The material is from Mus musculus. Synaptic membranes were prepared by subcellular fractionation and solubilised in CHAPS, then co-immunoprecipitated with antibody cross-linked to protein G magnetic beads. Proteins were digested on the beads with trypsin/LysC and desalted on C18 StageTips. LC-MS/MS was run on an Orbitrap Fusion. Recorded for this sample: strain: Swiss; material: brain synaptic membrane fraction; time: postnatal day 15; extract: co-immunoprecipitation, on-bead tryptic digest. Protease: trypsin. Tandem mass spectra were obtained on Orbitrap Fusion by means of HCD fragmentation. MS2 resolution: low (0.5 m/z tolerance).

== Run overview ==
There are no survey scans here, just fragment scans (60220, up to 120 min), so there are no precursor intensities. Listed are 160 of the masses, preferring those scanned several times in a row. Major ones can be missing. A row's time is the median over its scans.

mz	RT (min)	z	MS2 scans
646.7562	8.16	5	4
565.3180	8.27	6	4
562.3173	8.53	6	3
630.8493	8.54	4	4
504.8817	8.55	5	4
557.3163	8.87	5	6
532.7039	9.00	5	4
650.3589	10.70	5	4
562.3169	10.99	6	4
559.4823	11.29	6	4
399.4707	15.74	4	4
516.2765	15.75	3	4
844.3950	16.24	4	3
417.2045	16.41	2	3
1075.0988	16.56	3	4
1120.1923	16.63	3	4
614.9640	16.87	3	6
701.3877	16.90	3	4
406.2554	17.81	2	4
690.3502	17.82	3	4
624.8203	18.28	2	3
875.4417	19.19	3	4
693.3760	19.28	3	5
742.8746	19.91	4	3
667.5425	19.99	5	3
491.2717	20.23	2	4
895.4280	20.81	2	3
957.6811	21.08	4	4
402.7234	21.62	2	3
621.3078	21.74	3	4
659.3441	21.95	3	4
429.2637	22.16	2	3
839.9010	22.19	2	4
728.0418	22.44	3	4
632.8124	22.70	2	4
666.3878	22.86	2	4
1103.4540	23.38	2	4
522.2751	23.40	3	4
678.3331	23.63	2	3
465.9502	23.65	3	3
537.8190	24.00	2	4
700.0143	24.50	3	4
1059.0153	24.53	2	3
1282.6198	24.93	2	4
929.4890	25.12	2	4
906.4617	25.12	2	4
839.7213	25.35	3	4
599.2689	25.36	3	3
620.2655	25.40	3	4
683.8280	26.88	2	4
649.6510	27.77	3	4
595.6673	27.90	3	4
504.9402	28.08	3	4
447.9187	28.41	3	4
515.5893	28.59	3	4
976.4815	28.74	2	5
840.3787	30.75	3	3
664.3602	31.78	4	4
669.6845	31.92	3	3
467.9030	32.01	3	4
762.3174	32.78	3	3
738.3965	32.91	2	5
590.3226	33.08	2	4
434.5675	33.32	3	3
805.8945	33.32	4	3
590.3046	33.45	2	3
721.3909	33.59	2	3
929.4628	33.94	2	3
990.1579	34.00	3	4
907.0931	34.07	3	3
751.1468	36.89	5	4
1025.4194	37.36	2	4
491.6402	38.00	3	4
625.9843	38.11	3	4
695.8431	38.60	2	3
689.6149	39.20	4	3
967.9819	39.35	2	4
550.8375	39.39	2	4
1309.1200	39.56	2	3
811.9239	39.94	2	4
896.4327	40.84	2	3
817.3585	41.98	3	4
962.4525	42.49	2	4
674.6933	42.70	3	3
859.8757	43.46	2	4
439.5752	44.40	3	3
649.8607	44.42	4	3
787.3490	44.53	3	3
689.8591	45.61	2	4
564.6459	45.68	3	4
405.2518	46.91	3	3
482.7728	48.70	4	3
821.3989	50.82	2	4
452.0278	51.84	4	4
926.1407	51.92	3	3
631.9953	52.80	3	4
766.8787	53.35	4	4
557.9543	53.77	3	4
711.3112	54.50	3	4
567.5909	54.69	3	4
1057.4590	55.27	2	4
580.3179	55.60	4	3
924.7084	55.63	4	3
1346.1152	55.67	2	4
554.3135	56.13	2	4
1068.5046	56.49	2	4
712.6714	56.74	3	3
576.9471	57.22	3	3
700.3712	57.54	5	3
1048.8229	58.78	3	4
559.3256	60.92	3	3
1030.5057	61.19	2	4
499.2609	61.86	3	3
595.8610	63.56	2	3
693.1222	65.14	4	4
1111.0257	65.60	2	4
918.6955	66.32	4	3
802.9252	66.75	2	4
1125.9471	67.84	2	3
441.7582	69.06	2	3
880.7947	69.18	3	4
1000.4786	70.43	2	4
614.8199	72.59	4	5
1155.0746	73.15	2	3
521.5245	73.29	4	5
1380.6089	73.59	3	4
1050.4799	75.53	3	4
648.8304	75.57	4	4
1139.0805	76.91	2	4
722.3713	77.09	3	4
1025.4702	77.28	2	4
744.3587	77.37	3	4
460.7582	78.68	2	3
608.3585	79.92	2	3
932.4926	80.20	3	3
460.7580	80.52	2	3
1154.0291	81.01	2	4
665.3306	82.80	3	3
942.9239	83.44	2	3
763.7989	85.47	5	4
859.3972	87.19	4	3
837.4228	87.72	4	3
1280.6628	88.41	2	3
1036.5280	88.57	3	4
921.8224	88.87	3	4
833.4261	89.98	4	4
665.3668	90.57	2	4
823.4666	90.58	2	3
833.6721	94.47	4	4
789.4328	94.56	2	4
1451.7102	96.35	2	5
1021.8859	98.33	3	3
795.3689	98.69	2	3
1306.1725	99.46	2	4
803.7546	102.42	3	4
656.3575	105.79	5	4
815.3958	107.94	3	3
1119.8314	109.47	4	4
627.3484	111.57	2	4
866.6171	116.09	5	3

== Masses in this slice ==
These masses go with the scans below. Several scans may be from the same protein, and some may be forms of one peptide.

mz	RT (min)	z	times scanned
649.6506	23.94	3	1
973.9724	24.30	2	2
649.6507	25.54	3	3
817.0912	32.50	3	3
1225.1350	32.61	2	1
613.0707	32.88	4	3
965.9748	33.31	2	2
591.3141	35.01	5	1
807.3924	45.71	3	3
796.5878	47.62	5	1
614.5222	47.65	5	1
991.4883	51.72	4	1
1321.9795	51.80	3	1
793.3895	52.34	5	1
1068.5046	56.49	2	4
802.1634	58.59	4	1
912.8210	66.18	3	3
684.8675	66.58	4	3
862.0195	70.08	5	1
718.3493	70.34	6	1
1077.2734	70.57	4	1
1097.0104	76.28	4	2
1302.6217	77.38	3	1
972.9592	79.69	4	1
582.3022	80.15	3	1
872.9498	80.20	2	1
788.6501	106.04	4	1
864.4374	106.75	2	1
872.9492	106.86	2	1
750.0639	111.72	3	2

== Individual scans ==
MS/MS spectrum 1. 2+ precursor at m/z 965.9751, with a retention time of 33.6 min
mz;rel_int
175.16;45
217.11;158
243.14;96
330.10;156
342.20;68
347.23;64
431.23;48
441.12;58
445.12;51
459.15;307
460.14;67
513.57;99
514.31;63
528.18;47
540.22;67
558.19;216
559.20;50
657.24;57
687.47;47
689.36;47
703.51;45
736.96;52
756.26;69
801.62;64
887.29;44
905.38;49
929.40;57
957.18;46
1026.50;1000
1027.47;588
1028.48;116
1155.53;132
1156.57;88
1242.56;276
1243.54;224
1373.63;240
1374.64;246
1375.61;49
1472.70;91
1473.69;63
Plausible peptides:
1. SEIEVMSEPPEEKVTAR	0.99
Ion assignments: y1 = 175.16, y3 = 347.23, y6 = 703.51, y8 = 929.40, y9 = 1026.50, y9++ = 513.57, y10 = 1155.53, y11 = 1242.56, y12 = 1373.63, y12++ = 687.47, y13 = 1472.70, y13++ = 736.96, y14++ = 801.62, b2 = 217.11, b3 = 330.10, b4 = 459.15, b5 = 558.19, b6 = 689.36, b8 = 905.38, b4-H2O = 441.12, b5-H2O = 540.22, b8-H2O = 887.29, a4 = 431.23, b4 isotope = 460.14, b5 isotope = 559.20, y9 isotope = 1027.47, y10 isotope = 1156.57, y11 isotope = 1243.54, y12 isotope = 1374.64, y13 isotope = 1473.69

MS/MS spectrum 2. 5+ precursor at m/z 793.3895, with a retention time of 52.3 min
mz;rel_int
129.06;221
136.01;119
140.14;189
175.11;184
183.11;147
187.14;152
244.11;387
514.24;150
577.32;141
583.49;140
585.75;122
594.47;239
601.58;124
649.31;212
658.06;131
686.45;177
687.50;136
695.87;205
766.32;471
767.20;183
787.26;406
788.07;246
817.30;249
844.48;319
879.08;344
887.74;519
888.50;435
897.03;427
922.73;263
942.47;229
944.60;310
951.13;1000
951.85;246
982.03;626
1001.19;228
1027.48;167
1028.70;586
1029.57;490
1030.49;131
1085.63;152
Plausible peptides:
1. AFRSDSHGLGSSLTDSSSLGVGASCRPSSQPIMSQNLPK picked at isotope +1	0.85
Ion assignments: y2 = 244.11, y7 = 817.30, y9 = 1027.48, y9++ = 514.24, y17++ = 922.73, y18++ = 951.13, y21++ = 1085.63, b5 = 577.32, b15++ = 766.32, b18++ = 897.03, b20++ = 982.03, y1-H2O = 129.06, b19-H2O++ = 944.60, y6 or y20+++ = 686.45, y20++ or b10 = 1028.70

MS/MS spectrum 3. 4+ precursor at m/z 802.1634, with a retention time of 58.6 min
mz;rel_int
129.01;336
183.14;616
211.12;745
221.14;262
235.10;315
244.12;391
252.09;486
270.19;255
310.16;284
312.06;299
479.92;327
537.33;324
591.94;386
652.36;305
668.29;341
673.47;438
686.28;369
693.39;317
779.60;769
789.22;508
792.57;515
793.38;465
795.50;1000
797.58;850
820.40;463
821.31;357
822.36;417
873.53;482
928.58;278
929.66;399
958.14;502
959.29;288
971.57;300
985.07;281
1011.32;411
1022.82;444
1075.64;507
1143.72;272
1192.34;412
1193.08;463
Plausible peptides:
1. HNGIDGLIPHQYIVVQDTEDGVVERSSPK picked at isotope +3	0.85
Ion assignments: y2 = 244.12, y9++ = 479.92, y12++ = 652.36, y17++ = 929.66, y18++ = 1011.32, y20++ = 1143.72, y21++ = 1192.34, y28+++ = 1022.82, b2 = 252.09, b8 = 820.40, b11++ = 591.94, b12++ = 673.47, b14++ = 779.60, y1-H2O = 129.01, b5 or y10++ = 537.33

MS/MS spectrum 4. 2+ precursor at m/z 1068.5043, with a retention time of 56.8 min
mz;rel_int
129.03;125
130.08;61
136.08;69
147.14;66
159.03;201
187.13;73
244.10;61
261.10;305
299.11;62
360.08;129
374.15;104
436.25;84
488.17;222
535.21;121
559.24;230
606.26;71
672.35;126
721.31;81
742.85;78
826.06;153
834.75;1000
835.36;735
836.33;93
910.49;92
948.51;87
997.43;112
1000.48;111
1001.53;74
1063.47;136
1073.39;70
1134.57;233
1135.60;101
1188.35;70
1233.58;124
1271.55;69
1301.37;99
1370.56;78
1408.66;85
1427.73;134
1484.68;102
Plausible peptides:
1. TGASC(+47.98)PSGGHVADIYLANINK	0.90
Ion assignments: y1 = 147.14, y2 = 261.10, y3 = 374.15, y4 = 488.17, y5 = 559.24, y6 = 672.35, y7 = 835.36, y8 = 948.51, y9 = 1063.47, y10 = 1134.57, y11 = 1233.58, y12 = 1370.56, y13 = 1427.73, y14 = 1484.68, y14++ = 742.85, y16++ = 834.75, y17++ = 910.49, b2 = 159.03, b12 = 1073.39, b13 = 1188.35, b14 = 1301.37, y1-H2O = 129.03, y2-NH3 = 244.10, y16-H2O++ = 826.06, b4-H2O = 299.11, immonium Y = 136.08, y7 isotope = 836.33, y10 isotope = 1135.60

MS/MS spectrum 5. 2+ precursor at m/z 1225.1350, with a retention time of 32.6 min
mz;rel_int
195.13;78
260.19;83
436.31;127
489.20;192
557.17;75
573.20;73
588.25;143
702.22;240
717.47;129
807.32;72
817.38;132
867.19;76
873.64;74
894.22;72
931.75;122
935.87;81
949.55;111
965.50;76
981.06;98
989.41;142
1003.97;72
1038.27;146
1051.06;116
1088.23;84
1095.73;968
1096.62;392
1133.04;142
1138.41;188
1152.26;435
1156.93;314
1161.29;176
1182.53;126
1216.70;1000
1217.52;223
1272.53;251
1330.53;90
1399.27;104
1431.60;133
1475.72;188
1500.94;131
Plausible peptides:
1. HGLQHEGIFRVSGSQVEVNDIK	0.99
Ion assignments: y2 = 260.19, y4 = 489.20, y5 = 588.25, y6 = 717.47, y10 = 1088.23, y21++ = 1156.93, b2 = 195.13, b4 = 436.31, b5 = 573.20, b6 = 702.22, b15++ = 817.38, b16++ = 867.19, b17++ = 931.75, b18++ = 981.06, b19++ = 1038.27, b20++ = 1095.73, b21++ = 1152.26

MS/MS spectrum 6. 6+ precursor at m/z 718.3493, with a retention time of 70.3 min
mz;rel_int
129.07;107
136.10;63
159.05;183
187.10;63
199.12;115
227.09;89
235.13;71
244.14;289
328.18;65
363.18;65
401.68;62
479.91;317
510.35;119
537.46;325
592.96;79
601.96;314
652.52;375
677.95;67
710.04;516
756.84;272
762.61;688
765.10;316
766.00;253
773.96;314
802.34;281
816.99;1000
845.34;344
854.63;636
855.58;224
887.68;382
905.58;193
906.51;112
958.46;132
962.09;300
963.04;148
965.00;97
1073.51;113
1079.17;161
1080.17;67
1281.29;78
Plausible peptides:
1. ASDDWWEGRHNGIDGLIPHQYIVVQDTEDGVVERSSPK	0.90
Ion assignments: y2 = 244.14, y7 = 802.34, y7++ = 401.68, y9 = 958.46, y9++ = 479.91, y10 = 1073.51, y10++ = 537.46, y11++ = 601.96, y12++ = 652.52, y13++ = 710.04, y14++ = 773.96, b11++ = 677.95, b16++ = 905.58, b17++ = 962.09, b19++ = 1079.17, b21+++ = 816.99, b22++ = 1281.29, b22+++ = 854.63, b23+++ = 887.68, y1-H2O = 129.07, y2-NH3 = 227.09, immonium Y = 136.10

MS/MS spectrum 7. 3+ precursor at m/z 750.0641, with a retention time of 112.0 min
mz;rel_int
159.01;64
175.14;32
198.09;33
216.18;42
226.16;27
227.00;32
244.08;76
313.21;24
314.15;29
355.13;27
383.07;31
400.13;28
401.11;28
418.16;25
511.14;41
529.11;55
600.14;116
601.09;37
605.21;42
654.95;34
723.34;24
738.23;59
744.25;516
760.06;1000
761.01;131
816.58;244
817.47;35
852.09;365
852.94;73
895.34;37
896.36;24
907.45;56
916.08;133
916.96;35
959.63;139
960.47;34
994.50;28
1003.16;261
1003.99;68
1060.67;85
Plausible peptides:
1. QDSSQAIPLVVESCIRFISR	0.99
Ion assignments: y1 = 175.14, y11++ = 654.95, y13++ = 760.06, y14++ = 816.58, y15++ = 852.09, y16++ = 916.08, y17++ = 959.63, y18++ = 1003.16, y19++ = 1060.67, b4 = 418.16, b2-H2O = 226.16, b2-NH3 = 227.00, b3-H2O = 313.21, b3-NH3 = 314.15, b4-H2O = 400.13, b4-NH3 = 401.11, b5-NH3 = 529.11, b6-NH3 = 600.14, a2 = 216.18, precursor-H2O+++ = 744.25, b6-NH3 isotope = 601.09

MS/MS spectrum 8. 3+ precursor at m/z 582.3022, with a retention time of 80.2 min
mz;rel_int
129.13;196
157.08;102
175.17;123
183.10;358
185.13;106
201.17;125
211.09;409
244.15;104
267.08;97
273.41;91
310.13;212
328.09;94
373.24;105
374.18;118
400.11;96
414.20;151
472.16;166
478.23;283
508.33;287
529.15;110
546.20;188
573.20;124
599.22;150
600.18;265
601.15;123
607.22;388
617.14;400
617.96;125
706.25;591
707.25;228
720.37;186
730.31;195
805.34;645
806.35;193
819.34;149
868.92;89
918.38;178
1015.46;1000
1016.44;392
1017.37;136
Plausible peptides:
1. QDSSQAIPLVVESCIR	0.99
Ion assignments: y1 = 175.17, y4 = 478.23, y5 = 607.22, y6 = 706.25, y7 = 805.34, y8 = 918.38, y9 = 1015.46, y9++ = 508.33, b2 = 244.15, b5 = 546.20, b6 = 617.14, b7 = 730.31, b8++ = 414.20, y1-H2O = 157.08, y3-NH3 = 374.18, b4-H2O = 400.11, b5-NH3 = 529.15, b6-H2O = 599.22, b14-H2O++ = 720.37, b6-NH3 or y11++ = 600.18, b6 isotope = 617.96, y6 isotope = 707.25, y7 isotope = 806.35, y9 isotope = 1016.44

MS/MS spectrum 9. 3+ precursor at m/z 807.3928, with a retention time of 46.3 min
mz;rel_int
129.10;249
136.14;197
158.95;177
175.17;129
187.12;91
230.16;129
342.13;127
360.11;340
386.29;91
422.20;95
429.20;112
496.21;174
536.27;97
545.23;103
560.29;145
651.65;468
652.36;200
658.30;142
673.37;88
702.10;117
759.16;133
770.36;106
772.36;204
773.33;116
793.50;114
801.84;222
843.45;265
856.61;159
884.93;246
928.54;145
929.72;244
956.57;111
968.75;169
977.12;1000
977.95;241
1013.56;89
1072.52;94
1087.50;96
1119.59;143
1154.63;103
Against scan 4, the neutral mass is about 284.16 Da heavier. The peaks in common include scan 4's b2. Moved by the same mass: scan 4's y2 to 545.23 (y4 here), y3 to 658.30 (y5 here), y4 to 772.36 (y6 here), y5 to 843.45 (y7 here), y6 to 956.57 (y8 here).
Plausible peptides:
1. TGASC(+47.98)PSGGHVADIYLANINKQR	0.85
Ion assignments: y1 = 175.17, y4 = 545.23, y5 = 658.30, y6 = 772.36, y7 = 843.45, y7++ = 422.20, y8 = 956.57, y9 = 1119.59, y9++ = 560.29, y15++ = 856.61, y16++ = 884.93, y17++ = 928.54, y18++ = 977.12, y19+++ = 702.10, b2 = 158.95, b3 = 230.16, b7 = 652.36, b14++ or y18+++ = 651.65, immonium Y = 136.14, y6 isotope = 773.33

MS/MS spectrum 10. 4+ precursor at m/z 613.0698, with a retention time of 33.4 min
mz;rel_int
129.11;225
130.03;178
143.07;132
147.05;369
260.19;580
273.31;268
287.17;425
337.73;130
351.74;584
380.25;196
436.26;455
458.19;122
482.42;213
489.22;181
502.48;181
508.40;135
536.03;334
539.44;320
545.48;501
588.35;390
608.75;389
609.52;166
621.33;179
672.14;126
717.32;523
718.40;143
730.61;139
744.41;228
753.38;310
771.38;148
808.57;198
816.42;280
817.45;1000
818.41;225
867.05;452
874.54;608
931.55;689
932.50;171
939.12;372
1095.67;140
The same neutral mass as scan 5, in a different charge state. Recurring here: scan 5's b15++, b16++, b17++, b20++, y2, y4, y5 and y6.
Plausible peptides:
1. HGLQHEGIFRVSGSQVEVNDIK	0.99
Ion assignments: y1 = 147.05, y2 = 260.19, y4 = 489.22, y5 = 588.35, y6 = 717.32, y7 = 816.42, y16++ = 874.54, y17++ = 939.12, y21+++ = 771.38, b4 = 436.26, b5++ = 287.17, b6++ = 351.74, b7++ = 380.25, b14++ = 753.38, b15++ = 817.45, b15+++ = 545.48, b16++ = 867.05, b17++ = 931.55, b17+++ = 621.33, b20++ = 1095.67, y1-H2O = 129.11, b14-H2O++ = 744.41, b15-H2O++ = 808.57, y18+++ or b12-H2O++ = 672.14, precursor-H2O++++ = 608.75, y6 isotope = 718.40

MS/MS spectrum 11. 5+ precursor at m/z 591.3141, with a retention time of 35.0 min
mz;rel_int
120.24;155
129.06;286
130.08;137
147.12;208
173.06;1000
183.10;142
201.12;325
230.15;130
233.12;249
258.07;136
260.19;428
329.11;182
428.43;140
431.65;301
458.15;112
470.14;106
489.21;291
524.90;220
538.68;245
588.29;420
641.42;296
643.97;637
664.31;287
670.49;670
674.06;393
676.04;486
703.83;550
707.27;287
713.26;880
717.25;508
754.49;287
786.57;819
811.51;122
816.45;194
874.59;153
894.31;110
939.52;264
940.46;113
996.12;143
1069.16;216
Relative to scan 5, this peptide measures about 503.28 Da heavier. Recurring here: that scan's y2, y4, y5 and y6. Shifted by that mass, divided by the ion's charge: scan 5's b4 to 939.52 (b8 here), b15++ to 1069.16 (b19++ here).
Plausible peptides:
1. FISRHGLQHEGIFRVSGSQVEVNDIK	0.99
Ion assignments: y1 = 147.12, y2 = 260.19, y4 = 489.21, y5 = 588.29, y6 = 717.25, y7 = 816.45, y16++ = 874.59, b5 = 641.42, b7 = 811.51, b8 = 939.52, b8++ = 470.14, b9++ = 538.68, b18+++ = 670.49, b19++ = 1069.16, b19+++ = 713.26, y1-H2O = 129.06, b18-H2O++ = 996.12, a2 = 233.12, b8 isotope = 940.46

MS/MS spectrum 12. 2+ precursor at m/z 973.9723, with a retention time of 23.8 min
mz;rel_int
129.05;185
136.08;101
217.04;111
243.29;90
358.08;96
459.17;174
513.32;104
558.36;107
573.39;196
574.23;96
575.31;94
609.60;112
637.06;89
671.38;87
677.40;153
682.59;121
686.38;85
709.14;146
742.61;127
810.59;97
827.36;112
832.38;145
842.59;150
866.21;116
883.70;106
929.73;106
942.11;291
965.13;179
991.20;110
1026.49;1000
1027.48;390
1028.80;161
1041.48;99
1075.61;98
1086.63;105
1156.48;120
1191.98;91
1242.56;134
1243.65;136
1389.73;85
Compared with scan 1, the neutral mass is about 15.99 Da heavier. Recurring here: that scan's b2, b4, b5, y9 and y11. Shifted by that mass: scan 1's y12 to 1389.73.
Plausible peptides:
1. SEIEVM(+15.99)SEPPEEKVTAR	0.99
Ion assignments: y7 = 832.38, y9 = 1026.49, y11 = 1242.56, y12 = 1389.73, y15++ = 866.21, b2 = 217.04, b4 = 459.17, b5 = 558.36, y6-NH3 or y12-H2O++ = 686.38, precursor-H2O++ = 965.13, y9 isotope = 1027.48

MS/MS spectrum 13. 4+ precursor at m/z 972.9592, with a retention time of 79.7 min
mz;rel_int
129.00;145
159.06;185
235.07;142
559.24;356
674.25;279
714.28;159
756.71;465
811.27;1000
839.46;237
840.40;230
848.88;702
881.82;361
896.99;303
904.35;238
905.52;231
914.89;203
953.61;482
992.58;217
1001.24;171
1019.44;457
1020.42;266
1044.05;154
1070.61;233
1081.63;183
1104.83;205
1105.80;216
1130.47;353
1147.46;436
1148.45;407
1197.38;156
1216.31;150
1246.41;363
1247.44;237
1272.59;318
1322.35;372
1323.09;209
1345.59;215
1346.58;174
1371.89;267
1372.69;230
Plausible peptides:
1. ASDDWWEGRHN(-17.03)GIDGLIPHQYIVVQDTEDGVVER	0.30
Ion assignments: y5 = 559.24, y6 = 674.25, y8 = 904.35, y9 = 1019.44, y10 = 1147.46, y11 = 1246.41, y12 = 1345.59, y17++ = 992.58, b16++ = 896.99, b17++ = 953.61, b19++ = 1070.61, b19+++ = 714.28, b21++ = 1216.31, b22++ = 1272.59, b22+++ = 848.88, b23++ = 1322.35, b23+++ = 881.82, b24++ = 1371.89, b24+++ = 914.89, b20+++ or y20+++ = 756.71, b21+++ or y14++ = 811.27, y19++ or y29+++ = 1105.80, immonium W = 159.06, y9 isotope = 1020.42, y11 isotope = 1247.44, y12 isotope = 1346.58

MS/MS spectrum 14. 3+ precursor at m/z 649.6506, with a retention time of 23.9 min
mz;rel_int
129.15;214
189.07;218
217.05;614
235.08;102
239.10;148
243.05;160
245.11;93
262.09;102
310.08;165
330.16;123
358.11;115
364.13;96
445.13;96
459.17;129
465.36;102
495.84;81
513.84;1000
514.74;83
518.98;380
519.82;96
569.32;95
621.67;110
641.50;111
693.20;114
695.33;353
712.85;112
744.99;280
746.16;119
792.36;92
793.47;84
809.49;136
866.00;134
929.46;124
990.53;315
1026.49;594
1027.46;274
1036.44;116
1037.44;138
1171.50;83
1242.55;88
Same neutral mass as scan 12, in a different charge state and at about the same time. Recurring here: that scan's b2, b4, y9, y11 and y15++.
Plausible peptides:
1. SEIEVM(+15.99)SEPPEEKVTAR	0.99
Ion assignments: y8 = 929.46, y8++ = 465.36, y9 = 1026.49, y9++ = 513.84, y11 = 1242.55, y11++ = 621.67, y12++ = 695.33, y13++ = 744.99, y14++ = 809.49, y15++ = 866.00, b2 = 217.05, b3 = 330.16, b4 = 459.17, b7 = 792.36, y10-H2O++ = 569.32, a2 = 189.07, y9 isotope = 1027.46

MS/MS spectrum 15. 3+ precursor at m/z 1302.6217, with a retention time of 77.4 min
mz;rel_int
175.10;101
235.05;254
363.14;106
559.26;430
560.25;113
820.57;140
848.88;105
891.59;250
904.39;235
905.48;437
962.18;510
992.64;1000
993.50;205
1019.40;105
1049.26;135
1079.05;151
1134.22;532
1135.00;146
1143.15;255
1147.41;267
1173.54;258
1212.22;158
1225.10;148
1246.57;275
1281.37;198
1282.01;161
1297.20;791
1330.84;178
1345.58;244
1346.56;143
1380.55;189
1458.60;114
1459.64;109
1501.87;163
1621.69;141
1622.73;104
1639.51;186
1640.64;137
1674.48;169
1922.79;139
Against scan 6, the neutral mass is about 399.21 Da lighter. Shared peaks include that scan's b16++, b17++, b19++ and b22++. Shifted by that mass: that scan's y9 to 559.26 (y5 here).
Plausible peptides:
1. ASDDWWEGRHNGIDGLIPHQYIVVQDTEDGVVER	0.90
Ion assignments: y1 = 175.10, y5 = 559.26, y8 = 904.39, y9 = 1019.40, y10 = 1147.41, y11 = 1246.57, y12 = 1345.58, y13 = 1458.60, y14 = 1621.69, y17++ = 992.64, y20++ = 1134.22, y30+++ = 1173.54, b14 = 1639.51, b14++ = 820.57, b15++ = 848.88, b16++ = 905.48, b17 = 1922.79, b17++ = 962.18, b19++ = 1079.05, b20++ = 1143.15, b22++ = 1281.37, b23++ = 1330.84, b24++ = 1380.55, b26++ = 1501.87, b29++ = 1674.48, y18++ or y28+++ = 1049.26, y5 isotope = 560.25, y12 isotope = 1346.56, y13 isotope = 1459.64, y14 isotope = 1622.73, b14 isotope = 1640.64

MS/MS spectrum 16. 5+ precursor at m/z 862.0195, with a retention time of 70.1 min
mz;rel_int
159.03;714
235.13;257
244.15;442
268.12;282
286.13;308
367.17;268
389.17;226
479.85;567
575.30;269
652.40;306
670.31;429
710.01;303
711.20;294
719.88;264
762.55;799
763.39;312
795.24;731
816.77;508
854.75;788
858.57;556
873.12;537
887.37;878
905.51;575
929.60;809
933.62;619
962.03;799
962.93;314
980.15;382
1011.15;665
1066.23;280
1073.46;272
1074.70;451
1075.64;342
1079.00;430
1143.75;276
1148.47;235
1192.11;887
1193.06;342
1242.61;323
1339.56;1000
Plausible peptides:
1. ASDDWWEGRHNGIDGLIPHQYIVVQDTEDGVVERSSPK picked at isotope +1	0.98
Ion assignments: y2 = 244.15, y9++ = 479.85, y10 = 1073.46, y12++ = 652.40, y13++ = 710.01, y16++ = 873.12, y17++ = 929.60, y20++ = 1143.75, y21++ = 1192.11, y21+++ = 795.24, b4 = 389.17, b5 = 575.30, b16++ = 905.51, b17++ = 962.03, b19++ = 1079.00, b19+++ = 719.88, b21+++ = 816.77, b22+++ = 854.75, y19-H2O++ = 1066.23, precursor-H2O^5 = 858.57

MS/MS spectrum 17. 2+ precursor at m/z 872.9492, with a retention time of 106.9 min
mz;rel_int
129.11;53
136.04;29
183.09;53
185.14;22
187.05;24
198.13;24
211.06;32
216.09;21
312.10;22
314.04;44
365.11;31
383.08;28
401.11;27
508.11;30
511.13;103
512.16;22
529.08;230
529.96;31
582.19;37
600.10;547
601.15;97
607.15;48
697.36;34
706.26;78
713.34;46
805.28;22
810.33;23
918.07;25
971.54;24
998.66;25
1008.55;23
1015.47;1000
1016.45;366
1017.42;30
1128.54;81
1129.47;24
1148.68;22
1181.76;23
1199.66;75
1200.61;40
Same neutral mass as scan 8, at another charge, but 27 min later. The peaks in common include that scan's y5, y6, y7, y9 and y9++.
Plausible peptides:
1. QDSSQAIPLVVESCIR	0.90
Ion assignments: y5 = 607.15, y6 = 706.26, y7 = 805.28, y9 = 1015.47, y9++ = 508.11, y10 = 1128.54, y11 = 1199.66, b3-NH3 = 314.04, b4-NH3 = 401.11, b5-NH3 = 529.08, b6-NH3 = 600.10, b7-NH3 = 713.34, b8-NH3 = 810.33, a2 = 216.09, b5-NH3 isotope = 529.96, b6-NH3 isotope = 601.15, y9 isotope = 1016.45, y10 isotope = 1129.47, y11 isotope = 1200.61

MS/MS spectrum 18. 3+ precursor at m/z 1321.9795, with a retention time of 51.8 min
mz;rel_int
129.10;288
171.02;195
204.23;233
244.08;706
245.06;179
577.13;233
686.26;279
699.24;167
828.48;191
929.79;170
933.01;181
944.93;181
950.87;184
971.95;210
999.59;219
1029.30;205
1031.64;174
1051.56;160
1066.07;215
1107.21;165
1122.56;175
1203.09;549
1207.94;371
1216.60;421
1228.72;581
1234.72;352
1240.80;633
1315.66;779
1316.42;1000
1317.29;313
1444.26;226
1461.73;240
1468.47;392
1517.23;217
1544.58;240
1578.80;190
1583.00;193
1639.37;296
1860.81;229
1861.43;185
Plausible peptides:
1. AFRSDSHGLGSSLTDSSSLGVGASCRPSSQPIMSQNLPK picked at isotope +2	0.90
Ion assignments: y2 = 244.08, y6 = 686.26, y14 = 1583.00, y18++ = 950.87, y20++ = 1029.30, y24++ = 1216.60, b5 = 577.13, b21++ = 1031.64, b30++ = 1468.47, y1-H2O = 129.10, b19-NH3++ or b19-H2O++ = 944.93

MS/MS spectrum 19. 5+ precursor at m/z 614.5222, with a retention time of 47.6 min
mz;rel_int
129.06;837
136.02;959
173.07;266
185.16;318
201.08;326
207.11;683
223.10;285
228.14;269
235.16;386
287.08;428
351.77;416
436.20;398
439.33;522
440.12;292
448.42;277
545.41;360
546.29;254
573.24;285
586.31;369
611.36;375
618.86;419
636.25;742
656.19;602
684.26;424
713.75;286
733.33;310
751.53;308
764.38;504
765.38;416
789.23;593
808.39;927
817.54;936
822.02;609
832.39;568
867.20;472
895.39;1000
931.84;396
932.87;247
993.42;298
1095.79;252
Plausible peptides:
1. HGLQHEGIFRVSGSQVEVNDIKNAFER picked at isotope +2	0.80
Ion assignments: y5 = 636.25, y6 = 764.38, y7++ = 439.33, y21+++ = 789.23, y22+++ = 832.39, b4 = 436.20, b5 = 573.24, b6++ = 351.77, b15++ = 817.54, b16++ = 867.20, b17++ = 931.84, b20++ = 1095.79, b6-H2O = 684.26, b5++ or y2-NH3 = 287.08

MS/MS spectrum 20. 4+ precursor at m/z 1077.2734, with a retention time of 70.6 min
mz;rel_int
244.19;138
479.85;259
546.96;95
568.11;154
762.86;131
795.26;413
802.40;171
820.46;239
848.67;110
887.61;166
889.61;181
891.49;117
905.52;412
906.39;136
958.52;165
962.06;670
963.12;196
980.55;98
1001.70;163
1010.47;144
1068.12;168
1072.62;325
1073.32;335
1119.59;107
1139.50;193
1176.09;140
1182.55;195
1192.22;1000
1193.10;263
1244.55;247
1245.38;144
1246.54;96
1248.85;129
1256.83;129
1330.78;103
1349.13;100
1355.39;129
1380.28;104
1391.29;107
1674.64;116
Plausible peptides:
1. ASDDWWEGRHNGIDGLIPHQYIVVQDTEDGVVERSSPK picked at isotope +1	0.90
Ion assignments: y2 = 244.19, y7 = 802.40, y9 = 958.52, y9++ = 479.85, y10 = 1073.32, y21++ = 1192.22, y21+++ = 795.26, y22++ = 1248.85, y24+++ = 889.61, y25++ = 1391.29, y31+++ = 1139.50, y32+++ = 1182.55, b14++ = 820.46, b16++ = 905.52, b17++ = 962.06, b18++ = 1010.47, b23++ = 1330.78, b23+++ = 887.61, b24++ = 1380.28, b29++ = 1674.64, b13++ or y20+++ = 762.86, b26+++ or b18-H2O++ = 1001.70, y33+++ or b33+++ = 1244.55, precursor-H2O++++ = 1072.62

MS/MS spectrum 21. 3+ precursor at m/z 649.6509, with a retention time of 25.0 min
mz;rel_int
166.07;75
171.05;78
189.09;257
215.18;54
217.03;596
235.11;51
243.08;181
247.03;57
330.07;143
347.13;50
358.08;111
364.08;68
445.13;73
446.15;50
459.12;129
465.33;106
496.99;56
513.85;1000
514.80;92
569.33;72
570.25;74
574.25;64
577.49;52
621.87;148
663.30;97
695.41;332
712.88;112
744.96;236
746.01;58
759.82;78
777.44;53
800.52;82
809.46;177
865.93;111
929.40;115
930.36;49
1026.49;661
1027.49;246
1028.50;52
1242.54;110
The same neutral mass as scan 12, in a different charge state. Recurring here: scan 12's b2, b4, y9, y11 and y15++.
Plausible peptides:
1. SEIEVM(+15.99)SEPPEEKVTAR	0.99
Ion assignments: y3 = 347.13, y5 = 574.25, y8 = 929.40, y8++ = 465.33, y9 = 1026.49, y9++ = 513.85, y11 = 1242.54, y11++ = 621.87, y12++ = 695.41, y13++ = 744.96, y13+++ = 496.99, y14++ = 809.46, y15++ = 865.93, b2 = 217.03, b3 = 330.07, b4 = 459.12, y10-H2O++ = 569.33, a2 = 189.09, y14-H2O++ or b14++ = 800.52, y9 isotope = 1027.49

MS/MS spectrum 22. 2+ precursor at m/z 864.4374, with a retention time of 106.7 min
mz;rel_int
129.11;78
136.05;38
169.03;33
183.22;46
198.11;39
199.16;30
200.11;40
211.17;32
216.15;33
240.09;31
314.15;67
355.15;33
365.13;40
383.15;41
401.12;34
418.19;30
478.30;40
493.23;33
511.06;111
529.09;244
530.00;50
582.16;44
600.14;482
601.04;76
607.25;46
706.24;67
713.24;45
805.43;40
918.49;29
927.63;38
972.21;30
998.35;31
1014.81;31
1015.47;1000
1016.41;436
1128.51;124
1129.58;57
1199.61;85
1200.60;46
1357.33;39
Against scan 17, the neutral mass is about 17.02 Da lighter. The peaks in common include that scan's y5, y6, y7, y9, y10 and y11.
Plausible peptides:
1. (-17.03)-QDSSQAIPLVVESCIR	0.99
Ion assignments: y4 = 478.30, y5 = 607.25, y6 = 706.24, y7 = 805.43, y8 = 918.49, y9 = 1015.47, y10 = 1128.51, y11 = 1199.61, b3 = 314.15, b4 = 401.12, b5 = 529.09, b6 = 600.14, b7 = 713.24, b4-H2O = 383.15, b5-H2O = 511.06, b6-H2O = 582.16, b5 isotope = 530.00, b6 isotope = 601.04, y9 isotope = 1016.41, y10 isotope = 1129.58, y11 isotope = 1200.60

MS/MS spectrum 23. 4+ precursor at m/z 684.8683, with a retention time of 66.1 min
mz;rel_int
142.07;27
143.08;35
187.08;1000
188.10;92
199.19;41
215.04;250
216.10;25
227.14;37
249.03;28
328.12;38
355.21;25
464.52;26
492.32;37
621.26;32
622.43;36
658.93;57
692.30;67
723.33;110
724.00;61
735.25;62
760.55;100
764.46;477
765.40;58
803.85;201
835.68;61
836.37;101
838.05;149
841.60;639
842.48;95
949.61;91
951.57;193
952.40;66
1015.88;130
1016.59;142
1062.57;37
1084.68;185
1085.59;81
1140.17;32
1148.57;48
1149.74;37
Plausible peptides:
1. TIIIQHENIFPNPRELEGPIYSR	0.99
Ion assignments: y6 = 692.30, y11++ = 658.93, y13++ = 764.46, y16++ = 951.57, y17++ = 1015.88, y18++ = 1084.68, y19++ = 1148.57, y20+++ = 803.85, y21+++ = 841.60, b2 = 215.04, b3 = 328.12, b8 = 949.61, b9 = 1062.57, a2 = 187.08

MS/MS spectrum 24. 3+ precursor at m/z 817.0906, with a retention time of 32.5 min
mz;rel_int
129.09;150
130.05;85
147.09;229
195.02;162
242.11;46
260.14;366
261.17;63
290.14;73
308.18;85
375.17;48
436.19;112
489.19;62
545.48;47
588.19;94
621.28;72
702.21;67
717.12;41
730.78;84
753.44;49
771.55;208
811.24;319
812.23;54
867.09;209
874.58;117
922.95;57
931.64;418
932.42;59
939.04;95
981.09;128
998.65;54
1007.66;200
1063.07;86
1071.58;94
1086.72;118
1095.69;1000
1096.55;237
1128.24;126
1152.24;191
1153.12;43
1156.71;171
Same neutral mass as scan 10, at another charge. Shared peaks include that scan's b17++, b20++, y1, y2, y4, y16++, y17++ and y21+++.
Plausible peptides:
1. HGLQHEGIFRVSGSQVEVNDIK	0.99
Ion assignments: y1 = 147.09, y2 = 260.14, y3 = 375.17, y4 = 489.19, y16++ = 874.58, y17++ = 939.04, y18++ = 1007.66, y19++ = 1071.58, y20++ = 1128.24, y21++ = 1156.71, y21+++ = 771.55, b2 = 195.02, b3 = 308.18, b4 = 436.19, b6 = 702.21, b14++ = 753.44, b16++ = 867.09, b17++ = 931.64, b18++ = 981.09, b20++ = 1095.69, b20+++ = 730.78, b21++ = 1152.24, y1-H2O = 129.09, y2-H2O = 242.11, y18-H2O++ = 998.65, b3-H2O = 290.14, b20-H2O++ = 1086.72, precursor-H2O+++ = 811.24

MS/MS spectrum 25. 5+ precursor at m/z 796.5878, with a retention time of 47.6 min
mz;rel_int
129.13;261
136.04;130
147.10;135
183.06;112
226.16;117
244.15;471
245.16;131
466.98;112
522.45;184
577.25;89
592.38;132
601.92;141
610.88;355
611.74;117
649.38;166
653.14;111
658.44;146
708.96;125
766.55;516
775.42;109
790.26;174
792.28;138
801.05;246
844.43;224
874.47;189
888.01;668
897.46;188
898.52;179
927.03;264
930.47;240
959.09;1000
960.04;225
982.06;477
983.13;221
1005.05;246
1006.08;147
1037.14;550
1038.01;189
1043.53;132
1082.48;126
Plausible peptides:
1. AFRSDSHGLGSSLTDSSSLGVGASCRPSSQPIM(+15.99)SQNLPK picked at isotope +1	0.90
Ion assignments: y1 = 147.10, y2 = 244.15, y9 = 1043.53, y9++ = 522.45, y18++ = 959.09, y20++ = 1037.14, b5 = 577.25, b12++ = 601.92, b13++ = 658.44, b14++ = 708.96, b15++ = 766.55, b20++ = 982.06, y1-H2O = 129.13, y2-H2O = 226.16

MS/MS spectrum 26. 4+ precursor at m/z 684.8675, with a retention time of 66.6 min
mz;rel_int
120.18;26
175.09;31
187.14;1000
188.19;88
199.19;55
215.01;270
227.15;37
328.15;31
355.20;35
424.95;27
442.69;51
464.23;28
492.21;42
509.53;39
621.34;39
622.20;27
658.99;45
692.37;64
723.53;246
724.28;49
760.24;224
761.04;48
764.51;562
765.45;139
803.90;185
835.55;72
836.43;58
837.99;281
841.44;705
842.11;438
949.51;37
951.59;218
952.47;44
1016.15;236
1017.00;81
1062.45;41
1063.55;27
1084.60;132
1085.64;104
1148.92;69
Same precursor as scan 23. Shared peaks include scan 23's y11++, y13++, y16++, y17++, y18++, y19++, y20+++ and y21+++.
Plausible peptides:
1. TIIIQHENIFPNPRELEGPIYSR	0.99
Ion assignments: y1 = 175.09, y6 = 692.37, y11++ = 658.99, y13++ = 764.51, y16++ = 951.59, y17++ = 1016.15, y18++ = 1084.60, y18+++ = 723.53, y19++ = 1148.92, y20+++ = 803.90, y21+++ = 841.44, b2 = 215.01, b3 = 328.15, b7 = 835.55, b8 = 949.51, b9 = 1062.45, y19-H2O+++ = 760.24, a2 = 187.14, immonium F = 120.18

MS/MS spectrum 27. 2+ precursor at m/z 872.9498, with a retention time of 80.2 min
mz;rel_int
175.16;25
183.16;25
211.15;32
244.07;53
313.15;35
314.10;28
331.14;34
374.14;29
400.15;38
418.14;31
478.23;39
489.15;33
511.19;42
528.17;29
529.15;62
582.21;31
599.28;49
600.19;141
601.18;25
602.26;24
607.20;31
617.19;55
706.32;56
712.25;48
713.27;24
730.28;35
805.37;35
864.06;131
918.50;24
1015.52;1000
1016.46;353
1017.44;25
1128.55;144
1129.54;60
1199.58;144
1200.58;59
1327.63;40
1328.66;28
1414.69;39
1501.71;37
Same neutral mass as scan 8, in a different charge state and at about the same time. Shared peaks include scan 8's b7, y1, y4, y5, y6, y7, y8 and y9.
Plausible peptides:
1. QDSSQAIPLVVESCIR	0.99
Ion assignments: y1 = 175.16, y4 = 478.23, y5 = 607.20, y6 = 706.32, y7 = 805.37, y8 = 918.50, y9 = 1015.52, y10 = 1128.55, y11 = 1199.58, y12 = 1327.63, y13 = 1414.69, y14 = 1501.71, b2 = 244.07, b3 = 331.14, b4 = 418.14, b6 = 617.19, b7 = 730.28, y3-NH3 = 374.14, b3-H2O = 313.15, b4-H2O = 400.15, b5-H2O = 528.17, b5-NH3 = 529.15, b6-H2O = 599.28, b6-NH3 = 600.19, b7-H2O = 712.25, precursor-H2O++ = 864.06, b6-NH3 isotope = 601.18, y9 isotope = 1016.46, y10 isotope = 1129.54, y11 isotope = 1200.58, y12 isotope = 1328.66

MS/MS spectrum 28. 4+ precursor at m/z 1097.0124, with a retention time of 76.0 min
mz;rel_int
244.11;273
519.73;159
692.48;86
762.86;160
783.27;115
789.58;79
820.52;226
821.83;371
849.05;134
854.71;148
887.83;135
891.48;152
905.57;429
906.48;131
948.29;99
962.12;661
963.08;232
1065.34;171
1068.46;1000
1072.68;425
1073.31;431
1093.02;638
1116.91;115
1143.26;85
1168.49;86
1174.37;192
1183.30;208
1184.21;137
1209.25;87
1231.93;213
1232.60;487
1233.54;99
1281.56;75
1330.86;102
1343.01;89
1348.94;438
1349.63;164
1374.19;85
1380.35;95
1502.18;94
Relative to scan 6, this peptide measures about 79.97 Da heavier. Recurring here: scan 6's b16++, b17++, b22++, b22+++, b23+++ and y2. Shifted by that mass, divided by the ion's charge: scan 6's y9++ to 519.73, y12++ to 692.48.
Plausible peptides:
1. ASDDWWEGRHNGIDGLIPHQYIVVQDTEDGVVERSS(+79.97)PK	0.70
2. ASDDWWEGRHNGIDGLIPHQYIVVQDTEDGVVERS(+79.97)SPK	0.15
Ion assignments for the leading candidate: y2 = 244.11, y6 = 783.27, y9++ = 519.73, y12++ = 692.48, y20+++ = 789.58, y21++ = 1231.93, y21+++ = 821.83, y32+++ = 1209.25, b13++ = 762.86, b14++ = 820.52, b15++ = 849.05, b16++ = 905.57, b17++ = 962.12, b20++ = 1143.26, b22++ = 1281.56, b22+++ = 854.71, b23++ = 1330.86, b23+++ = 887.83, b24++ = 1380.35, b26++ = 1502.18, b29+++ = 1116.91, b36-H3PO4+++ = 1348.94, y21-H3PO4++ or y20++ = 1183.30, precursor-H3PO4++++ = 1072.68

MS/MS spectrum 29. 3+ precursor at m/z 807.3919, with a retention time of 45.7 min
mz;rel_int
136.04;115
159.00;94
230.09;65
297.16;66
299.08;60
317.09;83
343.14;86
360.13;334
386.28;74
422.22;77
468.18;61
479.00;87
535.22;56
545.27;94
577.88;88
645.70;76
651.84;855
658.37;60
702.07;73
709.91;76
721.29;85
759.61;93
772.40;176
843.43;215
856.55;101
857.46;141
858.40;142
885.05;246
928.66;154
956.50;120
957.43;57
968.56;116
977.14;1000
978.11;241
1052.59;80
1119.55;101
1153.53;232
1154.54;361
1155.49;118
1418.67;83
The same precursor as scan 9. The peaks in common include that scan's y7++, y8, y9, y15++, y16++, y17++, y18++ and y19+++.
Plausible peptides:
1. TGASC(+47.98)PSGGHVADIYLANINKQR	0.90
Ion assignments: y4 = 545.27, y5 = 658.37, y6 = 772.40, y7 = 843.43, y7++ = 422.22, y8 = 956.50, y8++ = 479.00, y9 = 1119.55, y12 = 1418.67, y12++ = 709.91, y13++ = 759.61, y15++ = 856.55, y16++ = 885.05, y17++ = 928.66, y18++ = 977.14, y19++ = 1052.59, y19+++ = 702.07, b2 = 159.00, b3 = 230.09, b4 = 317.09, b5 = 468.18, b4-H2O = 299.08, immonium Y = 136.04, y8 isotope = 957.43

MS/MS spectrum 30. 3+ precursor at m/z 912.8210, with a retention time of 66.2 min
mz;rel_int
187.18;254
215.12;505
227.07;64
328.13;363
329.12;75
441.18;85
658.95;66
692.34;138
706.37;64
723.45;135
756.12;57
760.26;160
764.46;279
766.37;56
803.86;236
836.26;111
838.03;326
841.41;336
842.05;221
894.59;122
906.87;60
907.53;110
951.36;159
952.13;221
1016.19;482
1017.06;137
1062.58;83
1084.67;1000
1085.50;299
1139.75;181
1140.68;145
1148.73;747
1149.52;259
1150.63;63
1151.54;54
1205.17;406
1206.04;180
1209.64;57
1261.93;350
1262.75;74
Same neutral mass as scan 26, at another charge and at about the same time. Recurring here: that scan's y13++, y16++, y17++, y18++, y18+++, y19++, y20+++ and y21+++.
Plausible peptides:
1. TIIIQHENIFPNPRELEGPIYSR	0.99
Ion assignments: y6 = 692.34, y11++ = 658.95, y13++ = 764.46, y14++ = 838.03, y15++ = 894.59, y16++ = 951.36, y17++ = 1016.19, y18++ = 1084.67, y18+++ = 723.45, y19++ = 1148.73, y19+++ = 766.37, y20++ = 1205.17, y20+++ = 803.86, y21++ = 1261.93, y21+++ = 841.41, b2 = 215.12, b3 = 328.13, b4 = 441.18, b6 = 706.37, b9 = 1062.58, b10 = 1209.64, y19-H2O++ = 1139.75, a2 = 187.18, precursor-H2O+++ = 906.87

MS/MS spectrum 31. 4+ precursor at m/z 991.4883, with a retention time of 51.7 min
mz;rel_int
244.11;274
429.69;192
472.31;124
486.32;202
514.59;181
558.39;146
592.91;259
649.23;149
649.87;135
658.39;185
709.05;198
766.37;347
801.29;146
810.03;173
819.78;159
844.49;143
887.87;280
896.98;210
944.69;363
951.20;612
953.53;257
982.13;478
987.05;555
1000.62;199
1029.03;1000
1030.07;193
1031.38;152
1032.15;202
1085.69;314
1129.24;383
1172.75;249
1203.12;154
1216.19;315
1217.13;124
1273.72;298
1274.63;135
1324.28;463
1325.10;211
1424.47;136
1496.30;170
Plausible peptides:
1. AFRSDSHGLGSSLTDSSSLGVGASCRPSSQPIMSQNLPK picked at isotope +1	0.90
Ion assignments: y2 = 244.11, y18++ = 951.20, y19++ = 1000.62, y20++ = 1029.03, y21++ = 1085.69, y22++ = 1129.24, y23++ = 1172.75, y24++ = 1216.19, y25++ = 1273.72, y26++ = 1324.28, y28++ = 1424.47, y30++ = 1496.30, b7 = 801.29, b8++ = 429.69, b9++ = 486.32, b11++ = 558.39, b13++ = 658.39, b14++ = 709.05, b15++ = 766.37, b16++ = 810.03, b18++ = 896.98, b20++ = 982.13, b21++ = 1031.38, b19-H2O++ = 944.69, y9++ or b10++ = 514.59, b19++ or b9-H2O = 953.53, precursor-H2O++++ = 987.05

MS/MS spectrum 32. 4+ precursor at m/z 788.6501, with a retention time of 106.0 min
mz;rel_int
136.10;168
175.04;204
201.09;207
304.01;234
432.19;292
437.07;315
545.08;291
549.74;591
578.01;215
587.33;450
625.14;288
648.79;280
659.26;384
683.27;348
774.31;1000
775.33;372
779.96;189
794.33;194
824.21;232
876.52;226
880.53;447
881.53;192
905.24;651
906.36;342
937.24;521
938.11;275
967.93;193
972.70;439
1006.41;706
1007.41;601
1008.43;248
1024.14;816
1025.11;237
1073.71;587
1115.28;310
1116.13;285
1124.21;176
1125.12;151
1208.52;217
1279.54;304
Plausible peptides:
1. GLEHPLFPKDIFHDLIACVTMDNLQER	0.99
Ion assignments: y1 = 175.04, y2 = 304.01, y3 = 432.19, y5 = 659.26, y6 = 774.31, y7 = 905.24, y8 = 1006.41, y10 = 1208.52, y11 = 1279.54, b4 = 437.07, b7 = 794.33, b14++ = 824.21, b14+++ = 549.74, b15++ = 880.53, b15+++ = 587.33, b16++ = 937.24, b16+++ = 625.14, b17++ = 972.70, b17+++ = 648.79, b18++ = 1024.14, b18+++ = 683.27, b19++ = 1073.71, b20++ = 1124.21, y6 isotope = 775.33, y7 isotope = 906.36

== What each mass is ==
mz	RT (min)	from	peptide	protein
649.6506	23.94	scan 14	SEIEVM(+15.99)SEPPEEKVTAR	Srgap2
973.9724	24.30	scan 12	SEIEVM(+15.99)SEPPEEKVTAR	Srgap2
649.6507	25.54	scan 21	SEIEVM(+15.99)SEPPEEKVTAR	Srgap2
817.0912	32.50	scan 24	HGLQHEGIFRVSGSQVEVNDIK	Srgap2
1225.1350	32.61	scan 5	HGLQHEGIFRVSGSQVEVNDIK	Srgap2
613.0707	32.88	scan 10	HGLQHEGIFRVSGSQVEVNDIK	Srgap2
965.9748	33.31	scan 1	SEIEVMSEPPEEKVTAR	Srgap2
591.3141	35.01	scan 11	FISRHGLQHEGIFRVSGSQVEVNDIK	Srgap2
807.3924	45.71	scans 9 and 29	TGASC(+47.98)PSGGHVADIYLANINKQR	Srgap2
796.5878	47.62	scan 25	AFRSDSHGLGSSLTDSSSLGVGASCRPSSQPIM(+15.99)SQNLPK picked at isotope +1	Srgap2
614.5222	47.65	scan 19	HGLQHEGIFRVSGSQVEVNDIKNAFER picked at isotope +2 (uncertain)	Srgap2, if the peptide is right
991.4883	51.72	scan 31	AFRSDSHGLGSSLTDSSSLGVGASCRPSSQPIMSQNLPK picked at isotope +1	Srgap2
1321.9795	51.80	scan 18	AFRSDSHGLGSSLTDSSSLGVGASCRPSSQPIMSQNLPK picked at isotope +2	Srgap2
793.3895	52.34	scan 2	AFRSDSHGLGSSLTDSSSLGVGASCRPSSQPIMSQNLPK picked at isotope +1	Srgap2
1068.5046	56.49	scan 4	TGASC(+47.98)PSGGHVADIYLANINK	Srgap2
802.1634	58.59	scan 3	HNGIDGLIPHQYIVVQDTEDGVVERSSPK picked at isotope +3	Srgap2
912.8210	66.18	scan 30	TIIIQHENIFPNPRELEGPIYSR	Srgap2
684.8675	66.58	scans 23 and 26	TIIIQHENIFPNPRELEGPIYSR	Srgap2
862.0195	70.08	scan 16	ASDDWWEGRHNGIDGLIPHQYIVVQDTEDGVVERSSPK picked at isotope +1	Srgap2
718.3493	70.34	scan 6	ASDDWWEGRHNGIDGLIPHQYIVVQDTEDGVVERSSPK	Srgap2
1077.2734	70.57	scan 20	ASDDWWEGRHNGIDGLIPHQYIVVQDTEDGVVERSSPK picked at isotope +1	Srgap2
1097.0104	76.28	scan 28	ASDDWWEGRHNGIDGLIPHQYIVVQDTEDGVVERSS(+79.97)PK (site uncertain)	Srgap2
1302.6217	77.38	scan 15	ASDDWWEGRHNGIDGLIPHQYIVVQDTEDGVVER	Srgap2
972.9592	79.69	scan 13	ASDDWWEGRHN(-17.03)GIDGLIPHQYIVVQDTEDGVVER (only a guess)	Srgap2, if the peptide is right
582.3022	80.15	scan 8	QDSSQAIPLVVESCIR	Srgap2
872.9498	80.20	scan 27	QDSSQAIPLVVESCIR	Srgap2
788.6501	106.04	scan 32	GLEHPLFPKDIFHDLIACVTMDNLQER	Srgap2
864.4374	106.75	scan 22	(-17.03)-QDSSQAIPLVVESCIR	Srgap2
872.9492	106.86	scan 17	QDSSQAIPLVVESCIR	Srgap2
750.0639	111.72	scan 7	QDSSQAIPLVVESCIRFISR	Srgap2

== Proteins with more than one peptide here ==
- Scans 1, 2, 3, 4, 5, 6, 7, 8, 9, 10, 11, 12, 14, 15, 16, 17, 18, 20, 21, 22, 23, 24, 25, 26, 27, 28, 29, 30, 31 and 32: 13 peptides of SLIT-ROBO Rho GTPase-activating protein 2 (Srgap2, Q91Z67). These scans cover residues 498-539, 571-597, 670-692, 761-838 and 849-887 of its 1071 residues. Scans 13 and 19 may belong here too.